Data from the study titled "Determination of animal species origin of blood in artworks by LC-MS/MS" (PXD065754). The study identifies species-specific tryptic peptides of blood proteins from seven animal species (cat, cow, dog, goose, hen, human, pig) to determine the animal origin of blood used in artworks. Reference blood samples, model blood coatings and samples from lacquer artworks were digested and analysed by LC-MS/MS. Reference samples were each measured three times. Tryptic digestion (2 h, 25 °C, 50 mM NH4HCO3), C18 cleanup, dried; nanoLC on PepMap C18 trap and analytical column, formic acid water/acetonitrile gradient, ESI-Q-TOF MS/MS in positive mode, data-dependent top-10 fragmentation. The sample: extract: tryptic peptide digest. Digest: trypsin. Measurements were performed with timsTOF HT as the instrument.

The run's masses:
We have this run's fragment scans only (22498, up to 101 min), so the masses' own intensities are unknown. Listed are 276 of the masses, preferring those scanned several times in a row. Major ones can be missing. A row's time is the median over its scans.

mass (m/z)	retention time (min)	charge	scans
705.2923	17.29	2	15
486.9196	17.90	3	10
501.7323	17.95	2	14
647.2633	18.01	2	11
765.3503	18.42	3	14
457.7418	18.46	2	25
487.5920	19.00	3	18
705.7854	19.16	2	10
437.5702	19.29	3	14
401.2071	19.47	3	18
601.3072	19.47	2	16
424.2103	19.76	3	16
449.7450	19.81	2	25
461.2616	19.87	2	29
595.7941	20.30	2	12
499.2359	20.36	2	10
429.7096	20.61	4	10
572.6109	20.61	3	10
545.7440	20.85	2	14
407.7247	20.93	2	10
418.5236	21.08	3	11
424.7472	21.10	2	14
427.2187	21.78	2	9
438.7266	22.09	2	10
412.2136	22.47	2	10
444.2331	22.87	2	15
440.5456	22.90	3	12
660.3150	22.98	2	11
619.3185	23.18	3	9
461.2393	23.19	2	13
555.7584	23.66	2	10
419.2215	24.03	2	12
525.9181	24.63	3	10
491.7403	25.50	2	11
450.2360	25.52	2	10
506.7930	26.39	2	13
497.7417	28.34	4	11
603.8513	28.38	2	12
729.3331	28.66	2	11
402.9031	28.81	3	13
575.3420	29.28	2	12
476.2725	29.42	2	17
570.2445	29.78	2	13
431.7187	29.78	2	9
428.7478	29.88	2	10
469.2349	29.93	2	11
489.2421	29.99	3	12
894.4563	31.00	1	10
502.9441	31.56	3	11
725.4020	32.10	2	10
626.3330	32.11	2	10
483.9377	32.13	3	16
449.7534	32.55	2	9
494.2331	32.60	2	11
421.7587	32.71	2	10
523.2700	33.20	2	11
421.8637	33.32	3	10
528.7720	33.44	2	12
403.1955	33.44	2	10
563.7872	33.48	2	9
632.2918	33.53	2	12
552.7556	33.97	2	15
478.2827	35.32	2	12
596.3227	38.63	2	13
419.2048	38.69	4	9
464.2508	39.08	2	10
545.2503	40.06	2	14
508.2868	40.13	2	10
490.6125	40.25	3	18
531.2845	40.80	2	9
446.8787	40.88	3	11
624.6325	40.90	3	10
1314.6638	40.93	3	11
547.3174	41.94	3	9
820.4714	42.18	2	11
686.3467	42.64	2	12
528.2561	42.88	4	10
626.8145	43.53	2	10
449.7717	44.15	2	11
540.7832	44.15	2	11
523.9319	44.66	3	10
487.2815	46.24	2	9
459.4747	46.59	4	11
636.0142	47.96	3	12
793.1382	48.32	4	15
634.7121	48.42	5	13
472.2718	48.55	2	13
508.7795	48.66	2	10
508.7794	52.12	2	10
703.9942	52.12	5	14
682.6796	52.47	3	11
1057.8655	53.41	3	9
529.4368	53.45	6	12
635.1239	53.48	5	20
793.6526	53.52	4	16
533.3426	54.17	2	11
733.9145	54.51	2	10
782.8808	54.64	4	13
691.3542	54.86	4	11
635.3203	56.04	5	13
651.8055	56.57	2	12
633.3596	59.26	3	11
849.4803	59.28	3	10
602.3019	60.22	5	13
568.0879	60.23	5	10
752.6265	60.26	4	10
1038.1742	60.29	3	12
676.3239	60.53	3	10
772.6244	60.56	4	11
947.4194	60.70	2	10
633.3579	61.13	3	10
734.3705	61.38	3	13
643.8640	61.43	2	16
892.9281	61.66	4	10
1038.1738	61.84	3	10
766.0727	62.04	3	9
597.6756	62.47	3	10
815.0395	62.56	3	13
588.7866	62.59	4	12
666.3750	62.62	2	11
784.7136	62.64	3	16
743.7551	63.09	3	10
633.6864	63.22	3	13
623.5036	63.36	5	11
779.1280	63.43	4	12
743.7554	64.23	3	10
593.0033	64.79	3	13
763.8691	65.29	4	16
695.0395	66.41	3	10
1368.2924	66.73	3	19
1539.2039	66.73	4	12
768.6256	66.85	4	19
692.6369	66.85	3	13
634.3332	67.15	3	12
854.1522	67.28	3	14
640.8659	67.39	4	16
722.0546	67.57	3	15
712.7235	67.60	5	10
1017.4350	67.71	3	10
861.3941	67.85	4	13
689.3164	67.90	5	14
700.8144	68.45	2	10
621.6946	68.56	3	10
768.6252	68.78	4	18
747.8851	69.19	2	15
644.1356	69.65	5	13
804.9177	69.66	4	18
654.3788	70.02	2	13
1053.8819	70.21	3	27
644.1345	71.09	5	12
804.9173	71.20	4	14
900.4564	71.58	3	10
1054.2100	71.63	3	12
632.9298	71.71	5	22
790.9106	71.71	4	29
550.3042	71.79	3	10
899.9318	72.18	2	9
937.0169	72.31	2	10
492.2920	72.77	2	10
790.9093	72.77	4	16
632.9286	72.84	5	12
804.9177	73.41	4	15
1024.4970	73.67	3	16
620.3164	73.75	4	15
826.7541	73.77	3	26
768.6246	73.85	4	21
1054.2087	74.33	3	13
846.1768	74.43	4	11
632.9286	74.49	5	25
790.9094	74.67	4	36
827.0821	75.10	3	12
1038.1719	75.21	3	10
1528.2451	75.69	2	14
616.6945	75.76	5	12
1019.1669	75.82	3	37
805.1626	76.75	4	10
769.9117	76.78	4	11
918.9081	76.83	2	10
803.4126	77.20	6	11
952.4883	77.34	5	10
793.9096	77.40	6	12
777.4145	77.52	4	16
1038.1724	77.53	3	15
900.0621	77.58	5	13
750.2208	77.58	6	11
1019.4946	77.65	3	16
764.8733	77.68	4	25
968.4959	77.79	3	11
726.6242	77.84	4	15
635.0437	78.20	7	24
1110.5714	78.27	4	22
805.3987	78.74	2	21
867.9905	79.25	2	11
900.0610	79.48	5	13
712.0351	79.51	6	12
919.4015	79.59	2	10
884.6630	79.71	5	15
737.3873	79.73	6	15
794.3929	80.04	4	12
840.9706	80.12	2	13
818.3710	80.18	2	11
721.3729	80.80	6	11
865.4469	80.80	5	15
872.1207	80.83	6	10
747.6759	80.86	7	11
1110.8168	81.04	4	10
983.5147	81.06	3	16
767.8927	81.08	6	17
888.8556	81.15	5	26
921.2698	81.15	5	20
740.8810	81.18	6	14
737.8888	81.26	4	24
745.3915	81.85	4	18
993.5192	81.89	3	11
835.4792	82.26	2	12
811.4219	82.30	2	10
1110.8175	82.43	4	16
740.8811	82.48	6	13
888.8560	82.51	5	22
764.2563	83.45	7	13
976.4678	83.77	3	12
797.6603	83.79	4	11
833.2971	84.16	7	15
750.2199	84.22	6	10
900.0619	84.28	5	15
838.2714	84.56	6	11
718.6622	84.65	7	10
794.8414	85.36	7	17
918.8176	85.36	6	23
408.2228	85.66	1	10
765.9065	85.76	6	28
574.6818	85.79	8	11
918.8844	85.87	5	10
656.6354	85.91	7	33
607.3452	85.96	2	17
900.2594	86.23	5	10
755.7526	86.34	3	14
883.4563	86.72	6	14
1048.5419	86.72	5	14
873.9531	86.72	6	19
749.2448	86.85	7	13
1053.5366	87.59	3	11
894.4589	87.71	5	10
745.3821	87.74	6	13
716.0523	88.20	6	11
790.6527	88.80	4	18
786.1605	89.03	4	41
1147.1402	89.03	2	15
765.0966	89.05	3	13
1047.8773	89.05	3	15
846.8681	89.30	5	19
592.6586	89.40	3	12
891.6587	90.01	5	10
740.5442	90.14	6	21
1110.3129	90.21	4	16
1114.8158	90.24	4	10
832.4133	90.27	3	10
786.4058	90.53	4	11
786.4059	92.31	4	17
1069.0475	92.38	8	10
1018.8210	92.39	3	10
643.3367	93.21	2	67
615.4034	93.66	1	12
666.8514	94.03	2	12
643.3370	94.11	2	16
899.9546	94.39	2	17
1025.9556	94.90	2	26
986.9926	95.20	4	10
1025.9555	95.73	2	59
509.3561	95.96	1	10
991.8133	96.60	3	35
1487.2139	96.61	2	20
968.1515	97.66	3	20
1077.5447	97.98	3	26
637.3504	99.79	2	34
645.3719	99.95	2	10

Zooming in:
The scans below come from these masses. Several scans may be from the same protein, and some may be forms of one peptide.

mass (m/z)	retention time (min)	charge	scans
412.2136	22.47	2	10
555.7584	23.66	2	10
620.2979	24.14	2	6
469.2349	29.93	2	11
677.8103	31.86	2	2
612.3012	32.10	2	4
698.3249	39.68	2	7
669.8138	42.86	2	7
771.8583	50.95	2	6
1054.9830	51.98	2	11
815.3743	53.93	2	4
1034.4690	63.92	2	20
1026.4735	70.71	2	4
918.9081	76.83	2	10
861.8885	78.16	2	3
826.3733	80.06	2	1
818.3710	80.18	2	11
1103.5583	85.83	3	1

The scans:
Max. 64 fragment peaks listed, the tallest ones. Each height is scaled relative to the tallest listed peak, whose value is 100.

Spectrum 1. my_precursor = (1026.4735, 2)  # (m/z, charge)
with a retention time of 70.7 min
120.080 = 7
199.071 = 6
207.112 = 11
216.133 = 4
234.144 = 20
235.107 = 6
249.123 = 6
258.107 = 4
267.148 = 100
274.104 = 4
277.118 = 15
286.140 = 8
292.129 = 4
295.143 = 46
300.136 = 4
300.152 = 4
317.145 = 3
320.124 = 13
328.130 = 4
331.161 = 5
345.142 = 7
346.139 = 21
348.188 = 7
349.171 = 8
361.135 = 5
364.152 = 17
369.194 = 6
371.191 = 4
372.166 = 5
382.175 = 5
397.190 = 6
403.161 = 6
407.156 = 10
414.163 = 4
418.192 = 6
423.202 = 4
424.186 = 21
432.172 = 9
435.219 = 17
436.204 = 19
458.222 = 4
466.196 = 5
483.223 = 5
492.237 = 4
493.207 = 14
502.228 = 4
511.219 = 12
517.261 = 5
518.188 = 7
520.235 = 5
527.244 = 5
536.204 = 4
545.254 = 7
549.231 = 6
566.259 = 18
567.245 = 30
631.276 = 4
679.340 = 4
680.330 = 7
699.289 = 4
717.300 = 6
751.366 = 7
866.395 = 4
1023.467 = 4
Rank 1: FFQSFGDLSSADAIMSNSK
Certainty: very likely
From: a variant or close relative of Hemoglobin subunit beta-A/B (HBB, P07412)
What each peak is:
- y2, 234.144
- y3, 348.188
- y4, 435.219
- y5, 566.259
- y6, 679.340
- y10, 1023.467
- b2, 295.143
- b3, 423.202
- y2-H2O, 216.133
- y3-NH3, 331.161
- y4-NH3, 418.192
- y5-NH3, 549.231
- b4-NH3, 493.207
- a2, 267.148
- internal SF-CO, 207.112
- internal SF, 235.107
- internal ADA, 258.107
- internal SAD, 274.104
- internal GDL, 286.140
- internal SFG, 292.129
- internal FGD, 320.124
- internal SADA, 345.142
- internal SSAD, 361.135
- internal ADAI, 371.191
- internal SFGD, 407.156
- F immonium, 120.080

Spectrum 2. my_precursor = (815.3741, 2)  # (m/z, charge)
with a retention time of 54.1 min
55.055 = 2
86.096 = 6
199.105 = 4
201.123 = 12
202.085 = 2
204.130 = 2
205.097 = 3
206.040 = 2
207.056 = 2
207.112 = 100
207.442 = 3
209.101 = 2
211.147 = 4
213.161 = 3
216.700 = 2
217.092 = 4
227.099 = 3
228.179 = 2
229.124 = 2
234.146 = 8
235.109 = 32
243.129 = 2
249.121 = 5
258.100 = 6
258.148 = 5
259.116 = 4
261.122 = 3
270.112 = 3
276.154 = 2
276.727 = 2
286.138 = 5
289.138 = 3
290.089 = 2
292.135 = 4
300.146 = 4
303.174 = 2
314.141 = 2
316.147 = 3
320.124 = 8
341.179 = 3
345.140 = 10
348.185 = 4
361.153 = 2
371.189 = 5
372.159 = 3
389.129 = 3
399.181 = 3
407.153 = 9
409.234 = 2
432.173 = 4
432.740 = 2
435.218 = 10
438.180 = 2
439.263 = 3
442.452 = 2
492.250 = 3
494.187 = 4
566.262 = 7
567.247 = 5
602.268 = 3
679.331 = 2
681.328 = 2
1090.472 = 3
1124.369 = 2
Compared with scan 1, the neutral mass is about 422.20 Da lighter. Shared peaks include scan 1's y2, y3, y4, y5 and y6.
Rank 1: SFGDLSSADAIMSNSK
Certainty: likely
From: a variant or close relative of Hemoglobin subunit beta-A/B (HBB, P07412), if the peptide is right
What each peak is:
- y2, 234.146
- y3, 348.185
- y4, 435.218
- y5, 566.262
- y6, 679.331
- b2, 235.109
- b4, 407.153
- a2, 207.112
- internal LS, 201.123
- internal FG, 205.097
- internal GDL, 286.138
- internal DLS, 316.147
- internal FGD, 320.124
- internal SADA, 345.140
- internal ADAI, 371.189
- L/I immonium, 86.096

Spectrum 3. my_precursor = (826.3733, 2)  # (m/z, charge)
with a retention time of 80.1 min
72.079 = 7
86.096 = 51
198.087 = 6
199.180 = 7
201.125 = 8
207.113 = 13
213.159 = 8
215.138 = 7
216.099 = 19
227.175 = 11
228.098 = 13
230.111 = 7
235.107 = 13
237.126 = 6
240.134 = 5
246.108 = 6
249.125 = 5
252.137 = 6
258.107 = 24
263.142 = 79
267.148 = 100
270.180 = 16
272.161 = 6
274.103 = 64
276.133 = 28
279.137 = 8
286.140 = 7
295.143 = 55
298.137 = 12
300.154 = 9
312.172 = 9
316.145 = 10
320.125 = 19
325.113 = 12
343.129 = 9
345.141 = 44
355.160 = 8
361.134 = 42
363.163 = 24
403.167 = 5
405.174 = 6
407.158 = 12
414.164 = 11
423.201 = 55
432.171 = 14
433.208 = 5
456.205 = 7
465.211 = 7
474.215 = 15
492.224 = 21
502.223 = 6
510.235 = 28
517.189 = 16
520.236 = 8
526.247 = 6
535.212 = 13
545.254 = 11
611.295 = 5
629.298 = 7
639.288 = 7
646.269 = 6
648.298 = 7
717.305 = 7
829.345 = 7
Compared with scan 1, this peptide measures about 400.20 Da lighter. Recurring here: scan 1's b2 and b3. Shifted by that mass: that scan's y6 to 279.137 (y2 here).
Rank 1: FFQSFGDLSSADAIM[Oxidation]
Certainty: toss-up
From: a variant or close relative of Hemoglobin subunit beta-A/B (HBB, P07412), if the peptide is right
What each peak is:
- y2, 279.137
- b2, 295.143
- b3, 423.201
- b4, 510.235
- b7, 829.345
- y2-CH4SO, 215.138
- b4-H2O, 492.224
- b5-H2O, 639.288
- a2, 267.148
- internal SSA-H2O, 228.098
- internal SSA, 246.108
- internal ADA, 258.107
- internal SAD, 274.103
- internal GDL, 286.140
- internal DAI, 300.154
- internal FGD, 320.125
- internal SADA, 345.141
- internal SSAD, 361.134
- internal FQS, 363.163
- internal SFGD, 407.158
- internal FGDL, 433.208
- L/I immonium, 86.096

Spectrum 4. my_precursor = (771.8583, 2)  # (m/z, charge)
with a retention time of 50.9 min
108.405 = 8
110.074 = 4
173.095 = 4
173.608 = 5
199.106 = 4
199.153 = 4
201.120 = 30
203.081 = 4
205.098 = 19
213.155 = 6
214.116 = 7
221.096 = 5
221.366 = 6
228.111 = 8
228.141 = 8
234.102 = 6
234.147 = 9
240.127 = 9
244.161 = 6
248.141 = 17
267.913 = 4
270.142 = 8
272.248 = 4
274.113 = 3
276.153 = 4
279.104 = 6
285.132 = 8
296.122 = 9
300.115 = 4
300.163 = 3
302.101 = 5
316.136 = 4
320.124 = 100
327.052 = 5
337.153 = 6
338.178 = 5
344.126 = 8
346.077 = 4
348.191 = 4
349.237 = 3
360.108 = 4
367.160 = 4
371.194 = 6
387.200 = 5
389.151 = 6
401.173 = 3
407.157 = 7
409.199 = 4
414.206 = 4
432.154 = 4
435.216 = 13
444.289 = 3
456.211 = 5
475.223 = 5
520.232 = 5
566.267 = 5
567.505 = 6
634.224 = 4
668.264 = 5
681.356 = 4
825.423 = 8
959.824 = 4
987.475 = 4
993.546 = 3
Relative to scan 1, this peptide measures about 509.23 Da lighter. Recurring here: that scan's y2, y3, y4 and y5.
Rank 1: FGDLSSADAIMSNSK
Certainty: near certain
From: a variant or close relative of Hemoglobin subunit beta-A/B (HBB, P07412)
What each peak is:
- y2, 234.147
- y3, 348.191
- y4, 435.216
- y5, 566.267
- b2, 205.098
- b3, 320.124
- b5, 520.232
- internal ADAI, 371.194

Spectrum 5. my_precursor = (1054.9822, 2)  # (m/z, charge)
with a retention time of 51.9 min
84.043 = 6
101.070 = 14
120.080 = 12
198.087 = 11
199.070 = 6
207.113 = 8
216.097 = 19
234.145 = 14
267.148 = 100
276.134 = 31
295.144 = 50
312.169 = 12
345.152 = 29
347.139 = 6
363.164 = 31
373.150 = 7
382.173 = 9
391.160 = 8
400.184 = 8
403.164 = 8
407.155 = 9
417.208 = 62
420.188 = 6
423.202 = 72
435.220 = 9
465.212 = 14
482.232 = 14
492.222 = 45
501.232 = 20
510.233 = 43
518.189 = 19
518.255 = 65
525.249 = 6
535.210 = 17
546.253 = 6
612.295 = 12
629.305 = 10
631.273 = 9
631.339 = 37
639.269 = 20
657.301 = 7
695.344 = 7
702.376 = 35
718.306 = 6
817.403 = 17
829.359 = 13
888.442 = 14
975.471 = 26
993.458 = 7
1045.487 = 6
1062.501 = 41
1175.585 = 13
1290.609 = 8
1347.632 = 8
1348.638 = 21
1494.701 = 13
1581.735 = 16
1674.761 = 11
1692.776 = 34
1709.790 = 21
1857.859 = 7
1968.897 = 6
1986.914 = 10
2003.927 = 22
Rank 1: FFQSFGDLSSADAIM[Carbamidomethyl]SNSK
Certainty: long shot
From: a variant or close relative of Hemoglobin subunit beta-A/B (HBB, P07412), if the peptide is right
What each peak is:
- y2, 234.145
- y4, 435.220
- y9, 993.458
- b2, 295.144
- b3, 423.202
- b4, 510.233
- b5, 657.301
- b7, 829.359
- b15, 1674.761
- y4-H2O, 417.208
- y15-H2O, 1581.735
- b4-H2O, 492.222
- a2, 267.148
- a5, 629.305
- internal QS-H2O, 198.087
- internal QS, 216.097
- internal FQ, 276.134
- internal FQS-H2O, 345.152
- internal FQS, 363.164
- internal SFGD, 407.155
- internal QSFG, 420.188
- Q-NH3 immonium, 84.043
- Q immonium, 101.070
- F immonium, 120.080

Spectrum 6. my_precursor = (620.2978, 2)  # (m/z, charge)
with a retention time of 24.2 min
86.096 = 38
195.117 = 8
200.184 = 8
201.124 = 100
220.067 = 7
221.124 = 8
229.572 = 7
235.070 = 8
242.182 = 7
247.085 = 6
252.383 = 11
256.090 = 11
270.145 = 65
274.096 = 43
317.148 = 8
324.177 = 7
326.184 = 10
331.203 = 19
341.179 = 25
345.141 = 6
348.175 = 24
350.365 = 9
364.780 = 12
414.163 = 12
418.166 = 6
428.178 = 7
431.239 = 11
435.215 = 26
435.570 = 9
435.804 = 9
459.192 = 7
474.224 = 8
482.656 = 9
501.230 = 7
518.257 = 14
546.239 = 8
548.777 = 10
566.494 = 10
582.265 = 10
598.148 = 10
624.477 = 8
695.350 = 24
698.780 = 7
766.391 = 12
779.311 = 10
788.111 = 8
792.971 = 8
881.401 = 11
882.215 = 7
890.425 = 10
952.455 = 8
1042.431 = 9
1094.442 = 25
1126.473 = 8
Rank 1: LSSADAIM[Oxidation]SNSK
Certainty: near certain
From: a variant or close relative of Hemoglobin subunit beta-A/B (HBB, P07412)
What each peak is:
- y4, 435.215
- y5, 582.265
- y6, 695.350
- y6(2+), 348.175
- y7, 766.391
- y8, 881.401
- y9, 952.455
- b2, 201.124
- b5, 474.224
- b3-H2O, 270.145
- b4-H2O, 341.179
- internal SADA, 345.141
- L/I immonium, 86.096

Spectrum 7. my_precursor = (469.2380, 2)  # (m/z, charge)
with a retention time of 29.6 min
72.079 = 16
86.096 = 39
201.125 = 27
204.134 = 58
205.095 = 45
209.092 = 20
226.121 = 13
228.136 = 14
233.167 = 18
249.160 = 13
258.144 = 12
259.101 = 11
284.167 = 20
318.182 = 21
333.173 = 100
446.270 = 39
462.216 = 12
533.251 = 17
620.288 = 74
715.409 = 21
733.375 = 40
Rank 1: GFLSAEEK[Carbamidomethyl]
Certainty: long shot
From: a variant or close relative of Hemoglobin subunit beta-A/B (HBB, P07412), if the peptide is right
What each peak is:
- y1, 204.134
- y2, 333.173
- y3, 462.216
- y4, 533.251
- y5, 620.288
- y6, 733.375
- b2, 205.095
- b3, 318.182
- L/I immonium, 86.096

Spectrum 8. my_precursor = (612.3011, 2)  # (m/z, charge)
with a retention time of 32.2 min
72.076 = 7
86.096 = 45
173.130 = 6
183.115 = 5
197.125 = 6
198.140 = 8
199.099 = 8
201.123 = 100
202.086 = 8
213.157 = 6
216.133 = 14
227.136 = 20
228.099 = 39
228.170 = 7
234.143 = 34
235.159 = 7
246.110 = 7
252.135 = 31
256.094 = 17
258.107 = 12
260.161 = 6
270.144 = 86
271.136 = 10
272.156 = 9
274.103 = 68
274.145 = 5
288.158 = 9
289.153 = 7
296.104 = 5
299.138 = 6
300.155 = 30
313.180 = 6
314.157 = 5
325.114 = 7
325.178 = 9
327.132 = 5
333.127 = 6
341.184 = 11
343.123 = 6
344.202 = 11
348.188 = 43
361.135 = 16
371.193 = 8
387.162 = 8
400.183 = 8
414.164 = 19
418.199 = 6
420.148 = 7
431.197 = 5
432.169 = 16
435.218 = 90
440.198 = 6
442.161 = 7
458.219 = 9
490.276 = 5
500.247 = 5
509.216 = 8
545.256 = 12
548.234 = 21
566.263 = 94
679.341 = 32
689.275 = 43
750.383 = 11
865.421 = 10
Relative to scan 6, this peptide measures about 15.99 Da lighter. Recurring here: that scan's b2 and y4. Shifted by that mass: that scan's y5 to 566.263, y6 to 679.341, y7 to 750.383, y8 to 865.421.
Rank 1: LSSADAIMSNSK
Certainty: near certain
From: a variant or close relative of Hemoglobin subunit beta-A/B (HBB, P07412)
What each peak is:
- y2, 234.143
- y3, 348.188
- y4, 435.218
- y5, 566.263
- y6, 679.341
- y7, 750.383
- y8, 865.421
- b2, 201.123
- b3, 288.158
- b6, 545.256
- y2-H2O, 216.133
- y4-NH3, 418.199
- b2-H2O, 183.115
- b3-H2O, 270.144
- b4-H2O, 341.184
- a2, 173.130
- a3, 260.161
- internal SSA-H2O, 228.099
- internal SSA, 246.110
- internal SAD-H2O, 256.094
- internal ADA, 258.107
- internal SAD, 274.103
- internal DAI, 300.155
- internal SSAD, 361.135
- internal ADAI, 371.193
- internal DAIM, 431.197
- L/I immonium, 86.096

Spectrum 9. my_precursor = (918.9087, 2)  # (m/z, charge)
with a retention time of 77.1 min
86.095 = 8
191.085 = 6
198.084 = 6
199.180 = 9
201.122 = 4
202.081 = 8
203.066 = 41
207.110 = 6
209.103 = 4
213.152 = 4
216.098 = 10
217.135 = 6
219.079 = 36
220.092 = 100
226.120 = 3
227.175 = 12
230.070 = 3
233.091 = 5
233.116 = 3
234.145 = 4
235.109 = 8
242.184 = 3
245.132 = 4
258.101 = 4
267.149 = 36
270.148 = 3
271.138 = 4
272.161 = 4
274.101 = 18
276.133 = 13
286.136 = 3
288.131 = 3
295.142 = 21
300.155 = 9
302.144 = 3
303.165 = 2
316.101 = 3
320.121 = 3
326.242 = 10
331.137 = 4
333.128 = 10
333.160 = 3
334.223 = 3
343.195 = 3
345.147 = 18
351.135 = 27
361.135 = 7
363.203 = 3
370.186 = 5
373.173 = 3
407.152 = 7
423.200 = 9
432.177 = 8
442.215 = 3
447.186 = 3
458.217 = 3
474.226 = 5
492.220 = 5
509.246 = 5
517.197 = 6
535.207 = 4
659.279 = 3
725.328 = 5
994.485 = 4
Rank 1: FFQSFGDLSSADAIMSN
Certainty: toss-up
From: a variant or close relative of Hemoglobin subunit beta-A/B (HBB, P07412), if the peptide is right
What each peak is:
- y2, 220.092
- y3, 351.135
- b2, 295.142
- b3, 423.200
- y2-H2O, 202.081
- y2-NH3, 203.066
- y3-H2O, 333.128
- y4-NH3, 447.186
- b4-H2O, 492.220
- a2, 267.149
- internal MS-CO, 191.085
- internal LS, 201.122
- internal QS, 216.098
- internal IM-CO, 217.135
- internal MS, 219.079
- internal SF, 235.109
- internal IM, 245.132
- internal SAD, 274.101
- internal FQ, 276.133
- internal DAI, 300.155
- internal SSAD, 361.135
- internal GDLS, 373.173
- L/I immonium, 86.095

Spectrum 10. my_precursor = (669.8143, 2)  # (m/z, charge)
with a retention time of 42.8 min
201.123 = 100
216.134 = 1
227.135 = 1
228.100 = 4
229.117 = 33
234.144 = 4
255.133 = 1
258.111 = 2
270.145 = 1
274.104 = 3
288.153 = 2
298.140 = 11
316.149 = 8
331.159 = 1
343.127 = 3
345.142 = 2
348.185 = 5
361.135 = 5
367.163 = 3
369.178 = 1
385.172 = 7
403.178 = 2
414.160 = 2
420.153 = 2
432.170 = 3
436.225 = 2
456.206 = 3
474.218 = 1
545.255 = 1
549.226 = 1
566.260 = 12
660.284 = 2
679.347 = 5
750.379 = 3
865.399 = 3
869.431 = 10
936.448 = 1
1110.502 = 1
Relative to scan 8, the neutral mass is about 115.03 Da heavier. Recurring here: scan 8's y2, y3, y5, y6 and y7. Moved by the same mass: that scan's b2 to 316.149 (b3 here), b3 to 403.178 (b4 here), b6 to 660.284 (b7 here).
Rank 1: DLSSADAIMSNSK
Certainty: near certain
From: a variant or close relative of Hemoglobin subunit beta-A/B (HBB, P07412)
What each peak is:
- y2, 234.144
- y3, 348.185
- y5, 566.260
- y6, 679.347
- y7, 750.379
- y8, 865.399
- y9, 936.448
- y11, 1110.502
- b2, 229.117
- b3, 316.149
- b4, 403.178
- b5, 474.218
- b7, 660.284
- y2-H2O, 216.134
- y3-NH3, 331.159
- y5-NH3, 549.226
- b3-H2O, 298.140
- b4-H2O, 385.172
- b5-H2O, 456.206
- a2, 201.123
- a3, 288.153
- internal SAD, 274.104
- internal SADA, 345.142
- internal SSAD, 361.135
- internal MSNS, 420.153

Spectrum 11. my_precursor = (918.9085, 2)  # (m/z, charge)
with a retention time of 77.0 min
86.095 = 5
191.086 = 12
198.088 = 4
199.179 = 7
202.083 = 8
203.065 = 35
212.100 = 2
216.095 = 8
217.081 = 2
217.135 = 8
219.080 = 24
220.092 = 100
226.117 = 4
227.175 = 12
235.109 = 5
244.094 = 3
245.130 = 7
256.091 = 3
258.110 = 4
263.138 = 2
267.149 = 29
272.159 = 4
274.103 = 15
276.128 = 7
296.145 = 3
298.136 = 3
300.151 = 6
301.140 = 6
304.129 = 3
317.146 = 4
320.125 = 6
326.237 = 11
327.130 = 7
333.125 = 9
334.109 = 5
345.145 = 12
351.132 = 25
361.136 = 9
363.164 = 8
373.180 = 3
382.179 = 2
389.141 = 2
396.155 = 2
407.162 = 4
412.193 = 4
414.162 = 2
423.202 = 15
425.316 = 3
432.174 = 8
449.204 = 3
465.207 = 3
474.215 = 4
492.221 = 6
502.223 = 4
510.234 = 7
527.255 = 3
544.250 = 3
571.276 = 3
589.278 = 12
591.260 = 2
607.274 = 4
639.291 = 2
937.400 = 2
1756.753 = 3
Relative to scan 1, the neutral mass is about 215.13 Da lighter. Shared peaks include that scan's b3. Moved by the same mass: scan 1's y4 to 220.092 (y2 here), y5 to 351.132 (y3 here).
Rank 1: FFQSFGDLSSADAIMSN
Certainty: very likely
From: a variant or close relative of Hemoglobin subunit beta-A/B (HBB, P07412)
What each peak is:
- y2, 220.092
- y3, 351.132
- b3, 423.202
- b4, 510.234
- y2-H2O, 202.083
- y2-NH3, 203.065
- y3-H2O, 333.125
- y3-NH3, 334.109
- b4-H2O, 492.221
- b5-H2O, 639.291
- a2, 267.149
- internal MS-CO, 191.086
- internal IM-CO, 217.135
- internal MS, 219.080
- internal SF, 235.109
- internal IM, 245.130
- internal SAD-H2O, 256.091
- internal ADA, 258.110
- internal SAD, 274.103
- internal FGD, 320.125
- internal SSAD, 361.136
- internal FQS, 363.164
- L/I immonium, 86.095

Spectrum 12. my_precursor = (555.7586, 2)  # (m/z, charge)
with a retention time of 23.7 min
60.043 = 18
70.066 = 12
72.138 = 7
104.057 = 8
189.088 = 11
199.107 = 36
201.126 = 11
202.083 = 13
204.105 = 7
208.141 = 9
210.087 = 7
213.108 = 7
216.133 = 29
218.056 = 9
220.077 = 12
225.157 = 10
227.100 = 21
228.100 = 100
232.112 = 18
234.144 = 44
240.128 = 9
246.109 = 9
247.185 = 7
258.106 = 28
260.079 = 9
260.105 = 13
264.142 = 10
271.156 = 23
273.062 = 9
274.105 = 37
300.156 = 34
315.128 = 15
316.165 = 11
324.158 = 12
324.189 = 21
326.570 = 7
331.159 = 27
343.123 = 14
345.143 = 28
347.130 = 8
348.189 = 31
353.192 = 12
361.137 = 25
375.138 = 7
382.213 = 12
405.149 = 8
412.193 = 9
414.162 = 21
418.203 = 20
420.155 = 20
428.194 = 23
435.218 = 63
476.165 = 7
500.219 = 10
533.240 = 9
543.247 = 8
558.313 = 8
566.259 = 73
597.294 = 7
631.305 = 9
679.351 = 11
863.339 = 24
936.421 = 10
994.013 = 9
Against scan 8, the neutral mass is about 113.09 Da lighter. Shared peaks include that scan's y2, y3, y4, y5 and y6.
Rank 1: SSADAIMSNSK
Certainty: near certain
From: a variant or close relative of Hemoglobin subunit beta-A/B (HBB, P07412)
What each peak is:
- y2, 234.144
- y3, 348.189
- y4, 435.218
- y5, 566.259
- y6, 679.351
- b3, 246.109
- b4, 361.137
- y2-H2O, 216.133
- y3-NH3, 331.159
- b3-H2O, 228.100
- b4-H2O, 343.123
- b5-H2O, 414.162
- a1, 60.043
- internal SN, 202.083
- internal SAD, 274.105
- internal DAI, 300.156
- internal SADA, 345.143
- internal MSNS, 420.155

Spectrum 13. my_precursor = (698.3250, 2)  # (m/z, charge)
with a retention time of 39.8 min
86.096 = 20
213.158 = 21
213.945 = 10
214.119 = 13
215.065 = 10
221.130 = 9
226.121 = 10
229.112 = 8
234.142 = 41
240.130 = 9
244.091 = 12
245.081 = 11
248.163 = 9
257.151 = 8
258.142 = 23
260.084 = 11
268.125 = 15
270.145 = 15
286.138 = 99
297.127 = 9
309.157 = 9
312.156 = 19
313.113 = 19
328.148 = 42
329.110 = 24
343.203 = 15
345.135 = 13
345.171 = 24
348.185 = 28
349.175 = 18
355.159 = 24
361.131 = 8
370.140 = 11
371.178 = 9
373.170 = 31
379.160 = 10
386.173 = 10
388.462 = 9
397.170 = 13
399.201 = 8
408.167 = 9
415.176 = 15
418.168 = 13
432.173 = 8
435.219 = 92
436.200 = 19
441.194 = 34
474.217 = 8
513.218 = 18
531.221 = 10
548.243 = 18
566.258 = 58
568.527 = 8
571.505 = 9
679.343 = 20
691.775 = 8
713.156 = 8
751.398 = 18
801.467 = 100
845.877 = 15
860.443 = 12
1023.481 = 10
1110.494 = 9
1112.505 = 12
Relative to scan 10, the neutral mass is about 57.02 Da heavier. Recurring here: that scan's y2, y3, y5, y6 and y11. Moved by the same mass: scan 10's b2 to 286.138 (b3 here), b3 to 373.170 (b4 here).
Rank 1: GDLSSADAIMSNSK
Certainty: near certain
From: a variant or close relative of Hemoglobin subunit beta-A/B (HBB, P07412)
What each peak is:
- y2, 234.142
- y3, 348.185
- y4, 435.219
- y5, 566.258
- y6, 679.343
- y10, 1023.481
- y11, 1110.494
- b3, 286.138
- b4, 373.170
- y5-H2O, 548.243
- b3-H2O, 268.125
- b4-H2O, 355.159
- b6-H2O, 513.218
- a3, 258.142
- internal SSAD, 361.131
- L/I immonium, 86.096

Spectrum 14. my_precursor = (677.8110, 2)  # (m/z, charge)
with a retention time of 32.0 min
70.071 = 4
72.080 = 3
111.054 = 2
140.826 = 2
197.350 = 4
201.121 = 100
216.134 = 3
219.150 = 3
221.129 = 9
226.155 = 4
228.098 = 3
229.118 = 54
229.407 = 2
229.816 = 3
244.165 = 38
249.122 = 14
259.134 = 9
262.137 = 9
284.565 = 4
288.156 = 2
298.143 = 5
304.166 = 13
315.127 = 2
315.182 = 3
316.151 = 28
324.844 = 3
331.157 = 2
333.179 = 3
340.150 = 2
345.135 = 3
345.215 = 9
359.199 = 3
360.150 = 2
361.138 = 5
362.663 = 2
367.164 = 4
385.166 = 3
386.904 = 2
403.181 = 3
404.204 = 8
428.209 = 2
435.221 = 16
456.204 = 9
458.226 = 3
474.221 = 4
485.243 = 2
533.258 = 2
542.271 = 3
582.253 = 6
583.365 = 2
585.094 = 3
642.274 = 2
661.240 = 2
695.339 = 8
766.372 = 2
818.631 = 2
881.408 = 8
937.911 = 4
Compared with scan 10, this peptide measures about 15.99 Da heavier. The peaks in common include that scan's b2, b3, b4 and b5. Moved by the same mass: that scan's y5 to 582.253, y6 to 695.339, y7 to 766.372, y8 to 881.408.
Rank 1: DLSSADAIM[Oxidation]SNSK
Certainty: near certain
From: a variant or close relative of Hemoglobin subunit beta-A/B (HBB, P07412)
What each peak is:
- y4, 435.221
- y5, 582.253
- y6, 695.339
- y7, 766.372
- y8, 881.408
- b2, 229.118
- b3, 316.151
- b4, 403.181
- b5, 474.221
- y2-H2O, 216.134
- y3-NH3, 331.157
- b3-H2O, 298.143
- b4-H2O, 385.166
- b5-H2O, 456.204
- b7-H2O, 642.274
- a2, 201.121
- a3, 288.156

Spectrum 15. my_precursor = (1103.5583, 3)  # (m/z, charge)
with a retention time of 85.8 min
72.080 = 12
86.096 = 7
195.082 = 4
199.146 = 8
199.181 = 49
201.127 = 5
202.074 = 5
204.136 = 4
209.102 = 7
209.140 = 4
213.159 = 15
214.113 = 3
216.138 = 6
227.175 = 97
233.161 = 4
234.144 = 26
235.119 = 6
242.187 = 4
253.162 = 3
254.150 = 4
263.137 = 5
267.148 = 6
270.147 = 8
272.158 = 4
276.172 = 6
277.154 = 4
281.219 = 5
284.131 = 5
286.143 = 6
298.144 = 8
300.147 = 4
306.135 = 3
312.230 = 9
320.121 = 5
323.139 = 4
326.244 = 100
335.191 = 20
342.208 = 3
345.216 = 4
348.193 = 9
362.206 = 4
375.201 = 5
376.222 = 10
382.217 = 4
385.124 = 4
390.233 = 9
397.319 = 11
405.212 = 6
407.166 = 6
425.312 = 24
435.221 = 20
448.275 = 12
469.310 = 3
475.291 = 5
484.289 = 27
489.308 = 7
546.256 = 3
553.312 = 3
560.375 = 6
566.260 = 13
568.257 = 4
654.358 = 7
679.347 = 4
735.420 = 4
Rank 1: LLVVYPWTQRFFQSFGDLSSADAIMSNSK via the M+1 peak
Certainty: very likely
From: a variant or close relative of Hemoglobin subunit beta-A/B (HBB, P07412)
What each peak is:
- y2, 234.144
- y3, 348.193
- y4, 435.221
- y5, 566.260
- y6, 679.347
- b2, 227.175
- b3, 326.244
- b4, 425.312
- y2-H2O, 216.138
- a2, 199.181
- a4, 397.319
- internal VV, 199.146
- internal LV, 213.159
- internal VY, 263.137
- internal LVV, 312.230
- internal VVY, 362.206
- internal LVVY, 475.291
- V immonium, 72.080
- L/I immonium, 86.096

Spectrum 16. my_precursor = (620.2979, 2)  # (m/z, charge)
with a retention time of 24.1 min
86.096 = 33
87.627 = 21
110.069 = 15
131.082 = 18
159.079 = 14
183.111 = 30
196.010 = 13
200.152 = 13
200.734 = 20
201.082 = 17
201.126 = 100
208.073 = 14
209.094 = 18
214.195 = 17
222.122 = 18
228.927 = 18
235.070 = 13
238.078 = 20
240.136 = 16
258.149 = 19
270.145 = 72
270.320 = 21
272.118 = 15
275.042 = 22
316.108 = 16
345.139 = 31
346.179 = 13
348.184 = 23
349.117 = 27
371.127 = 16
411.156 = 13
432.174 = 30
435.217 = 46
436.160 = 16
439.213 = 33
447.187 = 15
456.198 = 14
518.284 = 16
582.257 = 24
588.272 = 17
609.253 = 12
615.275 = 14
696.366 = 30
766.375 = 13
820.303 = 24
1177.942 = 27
Same precursor as scan 6 and at about the same time. Shared peaks include that scan's b2, y4, y5 and y7.
Rank 1: LSSADAIM[Oxidation]SNSK
Certainty: likely
From: a variant or close relative of Hemoglobin subunit beta-A/B (HBB, P07412), if the peptide is right
What each peak is:
- y3, 348.184
- y4, 435.217
- y5, 582.257
- y7, 766.375
- b2, 201.126
- b2-H2O, 183.111
- b3-H2O, 270.145
- internal SADA, 345.139
- internal M[Oxidation]SN, 349.117
- internal DAIM[Oxidation], 447.187
- L/I immonium, 86.096

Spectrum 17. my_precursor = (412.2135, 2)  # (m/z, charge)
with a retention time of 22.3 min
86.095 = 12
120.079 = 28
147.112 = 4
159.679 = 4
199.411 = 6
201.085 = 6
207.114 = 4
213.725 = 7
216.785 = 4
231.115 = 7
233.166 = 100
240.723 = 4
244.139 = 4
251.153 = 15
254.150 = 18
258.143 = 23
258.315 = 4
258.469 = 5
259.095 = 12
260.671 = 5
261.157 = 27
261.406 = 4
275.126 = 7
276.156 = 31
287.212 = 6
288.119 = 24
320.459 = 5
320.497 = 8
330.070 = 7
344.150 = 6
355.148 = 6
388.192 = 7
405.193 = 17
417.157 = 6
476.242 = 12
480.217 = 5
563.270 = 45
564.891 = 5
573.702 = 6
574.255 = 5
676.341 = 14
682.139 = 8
Rank 1: FLSAEEK
Certainty: near certain
From: a variant or close relative of Hemoglobin subunit beta-A/B (HBB, P07412)
What each peak is:
- y1, 147.112
- y2, 276.156
- y3, 405.193
- y4, 476.242
- y5, 563.270
- y6, 676.341
- b2, 261.157
- y2-H2O, 258.143
- a2, 233.166
- internal AE, 201.085
- internal SAE, 288.119
- internal SAEE, 417.157
- L/I immonium, 86.095
- F immonium, 120.079

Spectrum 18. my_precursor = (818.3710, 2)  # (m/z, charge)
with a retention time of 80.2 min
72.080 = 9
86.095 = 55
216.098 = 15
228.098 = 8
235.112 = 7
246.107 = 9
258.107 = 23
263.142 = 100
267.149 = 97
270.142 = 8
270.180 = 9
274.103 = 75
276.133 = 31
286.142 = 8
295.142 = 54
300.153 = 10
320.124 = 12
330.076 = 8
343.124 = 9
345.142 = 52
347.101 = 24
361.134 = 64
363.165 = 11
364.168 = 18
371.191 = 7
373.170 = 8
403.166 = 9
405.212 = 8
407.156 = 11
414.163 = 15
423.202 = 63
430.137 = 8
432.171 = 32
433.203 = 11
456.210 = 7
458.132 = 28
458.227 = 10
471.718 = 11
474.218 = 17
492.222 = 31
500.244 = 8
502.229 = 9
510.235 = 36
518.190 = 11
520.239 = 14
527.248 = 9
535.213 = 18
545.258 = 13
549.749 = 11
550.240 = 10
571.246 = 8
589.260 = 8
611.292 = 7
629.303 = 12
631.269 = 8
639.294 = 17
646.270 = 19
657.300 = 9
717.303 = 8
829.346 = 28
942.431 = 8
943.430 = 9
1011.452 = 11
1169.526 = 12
Compared with scan 1, the neutral mass is about 416.20 Da lighter. Shared peaks include that scan's b2 and b3. Shifted by that mass: scan 1's y6 to 263.142 (y2 here).
Rank 1: FFQSFGDLSSADAIM
Certainty: near certain
From: a variant or close relative of Hemoglobin subunit beta-A/B (HBB, P07412)
What each peak is:
- y2, 263.142
- y5, 520.239
- b2, 295.142
- b3, 423.202
- b4, 510.235
- b5, 657.300
- b7, 829.346
- b8, 942.431
- y5-H2O, 502.229
- y6-H2O, 589.260
- b4-H2O, 492.222
- b5-H2O, 639.294
- b9-H2O, 1011.452
- b11-H2O, 1169.526
- a2, 267.149
- a5, 629.303
- internal QS, 216.098
- internal SSA-H2O, 228.098
- internal SSA, 246.107
- internal ADA, 258.107
- internal SAD, 274.103
- internal FQ, 276.133
- internal DAI, 300.153
- internal FGD, 320.124
- internal SSAD, 361.134
- internal FQS, 363.165
- internal ADAI, 371.191
- internal GDLS, 373.170
- internal SFGD, 407.156
- internal FGDL, 433.203
- L/I immonium, 86.095
- b8 iso1, 943.430

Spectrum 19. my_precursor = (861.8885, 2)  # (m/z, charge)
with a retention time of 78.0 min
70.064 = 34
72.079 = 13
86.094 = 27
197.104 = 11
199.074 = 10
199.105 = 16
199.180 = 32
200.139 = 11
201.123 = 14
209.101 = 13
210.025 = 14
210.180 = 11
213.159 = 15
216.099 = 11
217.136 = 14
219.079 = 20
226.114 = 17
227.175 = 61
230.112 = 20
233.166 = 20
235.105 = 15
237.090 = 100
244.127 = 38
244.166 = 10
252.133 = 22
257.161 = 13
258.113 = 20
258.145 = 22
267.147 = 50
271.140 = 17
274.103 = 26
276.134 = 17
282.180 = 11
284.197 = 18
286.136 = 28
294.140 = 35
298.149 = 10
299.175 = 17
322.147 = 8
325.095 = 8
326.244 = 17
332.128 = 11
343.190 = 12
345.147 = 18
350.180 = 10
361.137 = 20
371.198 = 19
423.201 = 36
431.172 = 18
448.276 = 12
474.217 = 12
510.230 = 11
Compared with scan 18, the neutral mass is about 87.04 Da heavier. Shared peaks include scan 18's b3 and b4. Moved by the same mass: that scan's y2 to 350.180 (y3 here).
Rank 1: FFQSFGDLSSADAIMS
Certainty: likely
From: a variant or close relative of Hemoglobin subunit beta-A/B (HBB, P07412), if the peptide is right
What each peak is:
- y2, 237.090
- y3, 350.180
- b3, 423.201
- b4, 510.230
- y2-H2O, 219.079
- a2, 267.147
- internal SAD, 274.103
- internal SSAD, 361.137
- L/I immonium, 86.094

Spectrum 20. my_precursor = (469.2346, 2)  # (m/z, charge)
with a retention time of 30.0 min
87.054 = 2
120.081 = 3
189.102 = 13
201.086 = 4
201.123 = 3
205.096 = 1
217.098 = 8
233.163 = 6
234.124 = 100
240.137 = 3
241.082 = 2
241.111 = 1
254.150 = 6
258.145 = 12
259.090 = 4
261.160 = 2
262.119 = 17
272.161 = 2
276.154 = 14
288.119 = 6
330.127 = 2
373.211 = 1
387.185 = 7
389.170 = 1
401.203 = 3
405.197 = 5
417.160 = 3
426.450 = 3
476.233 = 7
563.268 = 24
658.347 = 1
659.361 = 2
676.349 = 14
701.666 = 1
Relative to scan 17, this peptide measures about 114.04 Da heavier. Shared peaks include that scan's y2, y3, y4, y5 and y6.
Rank 1: [Carbamidomethyl]-GFLSAEEK
Certainty: likely
From: a variant or close relative of Hemoglobin subunit beta-A/B (HBB, P07412), if the peptide is right
What each peak is:
- y2, 276.154
- y3, 405.197
- y4, 476.233
- y5, 563.268
- y6, 676.349
- b2, 262.119
- y2-H2O, 258.145
- y3-H2O, 387.185
- y6-H2O, 658.347
- a1, 87.054
- a2, 234.124
- internal AE, 201.086
- internal LS, 201.123
- internal FL-CO, 233.163
- internal EE-H2O, 241.082
- internal LSA-H2O, 254.150
- internal EE, 259.090
- internal FL, 261.160
- internal LSA, 272.161
- internal SAE, 288.119
- internal AEE, 330.127
- internal LSAE, 401.203
- internal SAEE, 417.160
- F immonium, 120.081

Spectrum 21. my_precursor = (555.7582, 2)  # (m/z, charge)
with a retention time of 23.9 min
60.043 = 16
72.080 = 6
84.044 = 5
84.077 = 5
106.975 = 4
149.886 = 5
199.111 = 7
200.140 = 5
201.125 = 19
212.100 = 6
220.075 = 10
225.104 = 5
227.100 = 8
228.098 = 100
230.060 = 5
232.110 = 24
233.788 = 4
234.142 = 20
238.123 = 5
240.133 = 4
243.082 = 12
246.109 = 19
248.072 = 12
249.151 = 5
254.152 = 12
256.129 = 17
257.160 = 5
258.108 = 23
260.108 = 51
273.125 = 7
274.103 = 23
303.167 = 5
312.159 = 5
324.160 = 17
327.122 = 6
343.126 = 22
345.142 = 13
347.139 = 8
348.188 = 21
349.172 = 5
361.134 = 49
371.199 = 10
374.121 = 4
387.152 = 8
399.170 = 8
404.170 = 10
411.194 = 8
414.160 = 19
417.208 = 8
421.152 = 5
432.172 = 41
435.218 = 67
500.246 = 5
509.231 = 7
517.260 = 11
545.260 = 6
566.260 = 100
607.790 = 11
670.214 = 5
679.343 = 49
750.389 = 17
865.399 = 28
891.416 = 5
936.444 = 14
Same precursor as scan 12 and at about the same time. Recurring here: that scan's b3, b4, y2, y3, y4, y5 and y6.
Rank 1: SSADAIMSNSK
Certainty: near certain
From: a variant or close relative of Hemoglobin subunit beta-A/B (HBB, P07412)
What each peak is:
- y2, 234.142
- y3, 348.188
- y4, 435.218
- y5, 566.260
- y6, 679.343
- y7, 750.389
- y8, 865.399
- y9, 936.444
- b3, 246.109
- b4, 361.134
- b5, 432.172
- b6, 545.260
- y4-H2O, 417.208
- b3-H2O, 228.098
- b4-H2O, 343.126
- b5-H2O, 414.160
- a1, 60.043
- a6, 517.260
- internal ADA, 258.108
- internal SAD, 274.103
- internal SADA, 345.142

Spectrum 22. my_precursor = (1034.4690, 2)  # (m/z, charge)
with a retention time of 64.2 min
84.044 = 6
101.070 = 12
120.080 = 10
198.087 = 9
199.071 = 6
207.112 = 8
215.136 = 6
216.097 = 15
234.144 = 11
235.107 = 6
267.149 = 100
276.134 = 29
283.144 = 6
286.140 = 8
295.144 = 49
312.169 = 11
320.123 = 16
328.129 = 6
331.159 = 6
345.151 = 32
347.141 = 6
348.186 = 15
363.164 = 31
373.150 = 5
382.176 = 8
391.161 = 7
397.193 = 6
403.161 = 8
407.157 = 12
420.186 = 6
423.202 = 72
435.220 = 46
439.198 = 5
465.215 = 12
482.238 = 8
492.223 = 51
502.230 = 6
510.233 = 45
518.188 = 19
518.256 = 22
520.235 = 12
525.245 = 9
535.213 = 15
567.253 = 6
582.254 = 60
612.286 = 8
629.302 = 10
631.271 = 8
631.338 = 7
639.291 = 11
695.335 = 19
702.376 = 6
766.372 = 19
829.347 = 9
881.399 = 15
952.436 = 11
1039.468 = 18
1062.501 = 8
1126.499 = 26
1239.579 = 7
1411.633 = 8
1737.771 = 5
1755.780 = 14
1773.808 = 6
Compared with scan 1, this peptide measures about 15.99 Da heavier. Recurring here: that scan's b2, b3, y2, y3 and y4. Shifted by that mass: scan 1's y5 to 582.254, y6 to 695.335, y10 to 1039.468.
Rank 1: FFQSFGDLSSADAIM[Oxidation]SNSK
Certainty: near certain
From: a variant or close relative of Hemoglobin subunit beta-A/B (HBB, P07412)
What each peak is:
- y2, 234.144
- y3, 348.186
- y4, 435.220
- y5, 582.254
- y6, 695.335
- y7, 766.372
- y8, 881.399
- y9, 952.436
- y10, 1039.468
- y10(2+), 520.235
- y11, 1126.499
- y12, 1239.579
- y14, 1411.633
- b2, 295.144
- b3, 423.202
- b4, 510.233
- b7, 829.347
- y3-NH3, 331.159
- y5-CH4SO, 518.256
- y6-CH4SO, 631.338
- y7-CH4SO, 702.376
- y11-CH4SO, 1062.501
- y17-H2O, 1755.780
- b4-H2O, 492.223
- b5-H2O, 639.291
- a2, 267.149
- a4, 482.238
- internal QS-H2O, 198.087
- internal SF-CO, 207.112
- internal QS, 216.097
- internal SF, 235.107
- internal FQ, 276.134
- internal GDL, 286.140
- internal FGD, 320.123
- internal FQS, 363.164
- internal SFGD, 407.157
- internal QSFG, 420.186
- Q-NH3 immonium, 84.044
- Q immonium, 101.070
- F immonium, 120.080

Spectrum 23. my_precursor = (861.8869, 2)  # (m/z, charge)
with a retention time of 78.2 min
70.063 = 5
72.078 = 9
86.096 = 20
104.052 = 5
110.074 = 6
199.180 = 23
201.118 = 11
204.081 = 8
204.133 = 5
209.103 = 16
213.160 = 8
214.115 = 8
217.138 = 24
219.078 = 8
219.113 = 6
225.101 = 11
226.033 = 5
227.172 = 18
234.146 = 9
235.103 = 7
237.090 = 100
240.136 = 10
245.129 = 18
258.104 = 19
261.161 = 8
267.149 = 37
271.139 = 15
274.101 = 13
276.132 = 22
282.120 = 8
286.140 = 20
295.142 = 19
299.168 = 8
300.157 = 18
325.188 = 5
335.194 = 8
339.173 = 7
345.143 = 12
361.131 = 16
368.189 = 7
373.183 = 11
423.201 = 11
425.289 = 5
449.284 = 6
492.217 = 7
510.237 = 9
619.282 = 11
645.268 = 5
Against scan 18, this peptide measures about 87.03 Da heavier. Recurring here: that scan's b2, b3 and b4.
Rank 1: FFQSFGDLSSADAIMS
Certainty: likely
From: a variant or close relative of Hemoglobin subunit beta-A/B (HBB, P07412), if the peptide is right
What each peak is:
- y2, 237.090
- b2, 295.142
- b3, 423.201
- b4, 510.237
- y2-H2O, 219.078
- b4-H2O, 492.217
- a2, 267.149
- internal SAD, 274.101
- internal GDL, 286.140
- internal DAI, 300.157
- internal SADA, 345.143
- L/I immonium, 86.096
- M immonium, 104.052

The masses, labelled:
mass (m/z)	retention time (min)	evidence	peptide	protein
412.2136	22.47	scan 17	FLSAEEK	a variant or close relative of HBB
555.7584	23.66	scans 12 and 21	SSADAIMSNSK	a variant or close relative of HBB
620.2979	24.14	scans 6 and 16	LSSADAIM[Oxidation]SNSK	a variant or close relative of HBB
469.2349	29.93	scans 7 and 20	[Carbamidomethyl]-GFLSAEEK (uncertain)	a variant or close relative of HBB, if the peptide is right
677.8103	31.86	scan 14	DLSSADAIM[Oxidation]SNSK	a variant or close relative of HBB
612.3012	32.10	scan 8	LSSADAIMSNSK	a variant or close relative of HBB
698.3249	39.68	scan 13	GDLSSADAIMSNSK	a variant or close relative of HBB
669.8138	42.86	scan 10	DLSSADAIMSNSK	a variant or close relative of HBB
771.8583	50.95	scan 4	FGDLSSADAIMSNSK	a variant or close relative of HBB
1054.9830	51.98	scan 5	FFQSFGDLSSADAIM[Carbamidomethyl]SNSK (only a guess)	a variant or close relative of HBB, if the peptide is right
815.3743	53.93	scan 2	SFGDLSSADAIMSNSK (uncertain)	a variant or close relative of HBB, if the peptide is right
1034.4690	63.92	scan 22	FFQSFGDLSSADAIM[Oxidation]SNSK	a variant or close relative of HBB
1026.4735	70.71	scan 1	FFQSFGDLSSADAIMSNSK	a variant or close relative of HBB
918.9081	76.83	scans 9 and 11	FFQSFGDLSSADAIMSN	a variant or close relative of HBB
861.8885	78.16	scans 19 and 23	FFQSFGDLSSADAIMS (uncertain)	a variant or close relative of HBB, if the peptide is right
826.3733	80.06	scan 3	FFQSFGDLSSADAIM[Oxidation] (uncertain)	a variant or close relative of HBB, if the peptide is right
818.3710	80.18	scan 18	FFQSFGDLSSADAIM	a variant or close relative of HBB
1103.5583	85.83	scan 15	LLVVYPWTQRFFQSFGDLSSADAIMSNSK via the M+1 peak	a variant or close relative of HBB

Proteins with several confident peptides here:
- Scans 1, 4, 6, 8, 10, 11, 12, 13, 14, 15, 17, 18, 21 and 22: 10 peptides of Hemoglobin subunit beta-A/B (HBB, P07412) or of its close relatives. Scans 2, 3, 5, 7, 9, 16, 19, 20 and 23 may belong here too.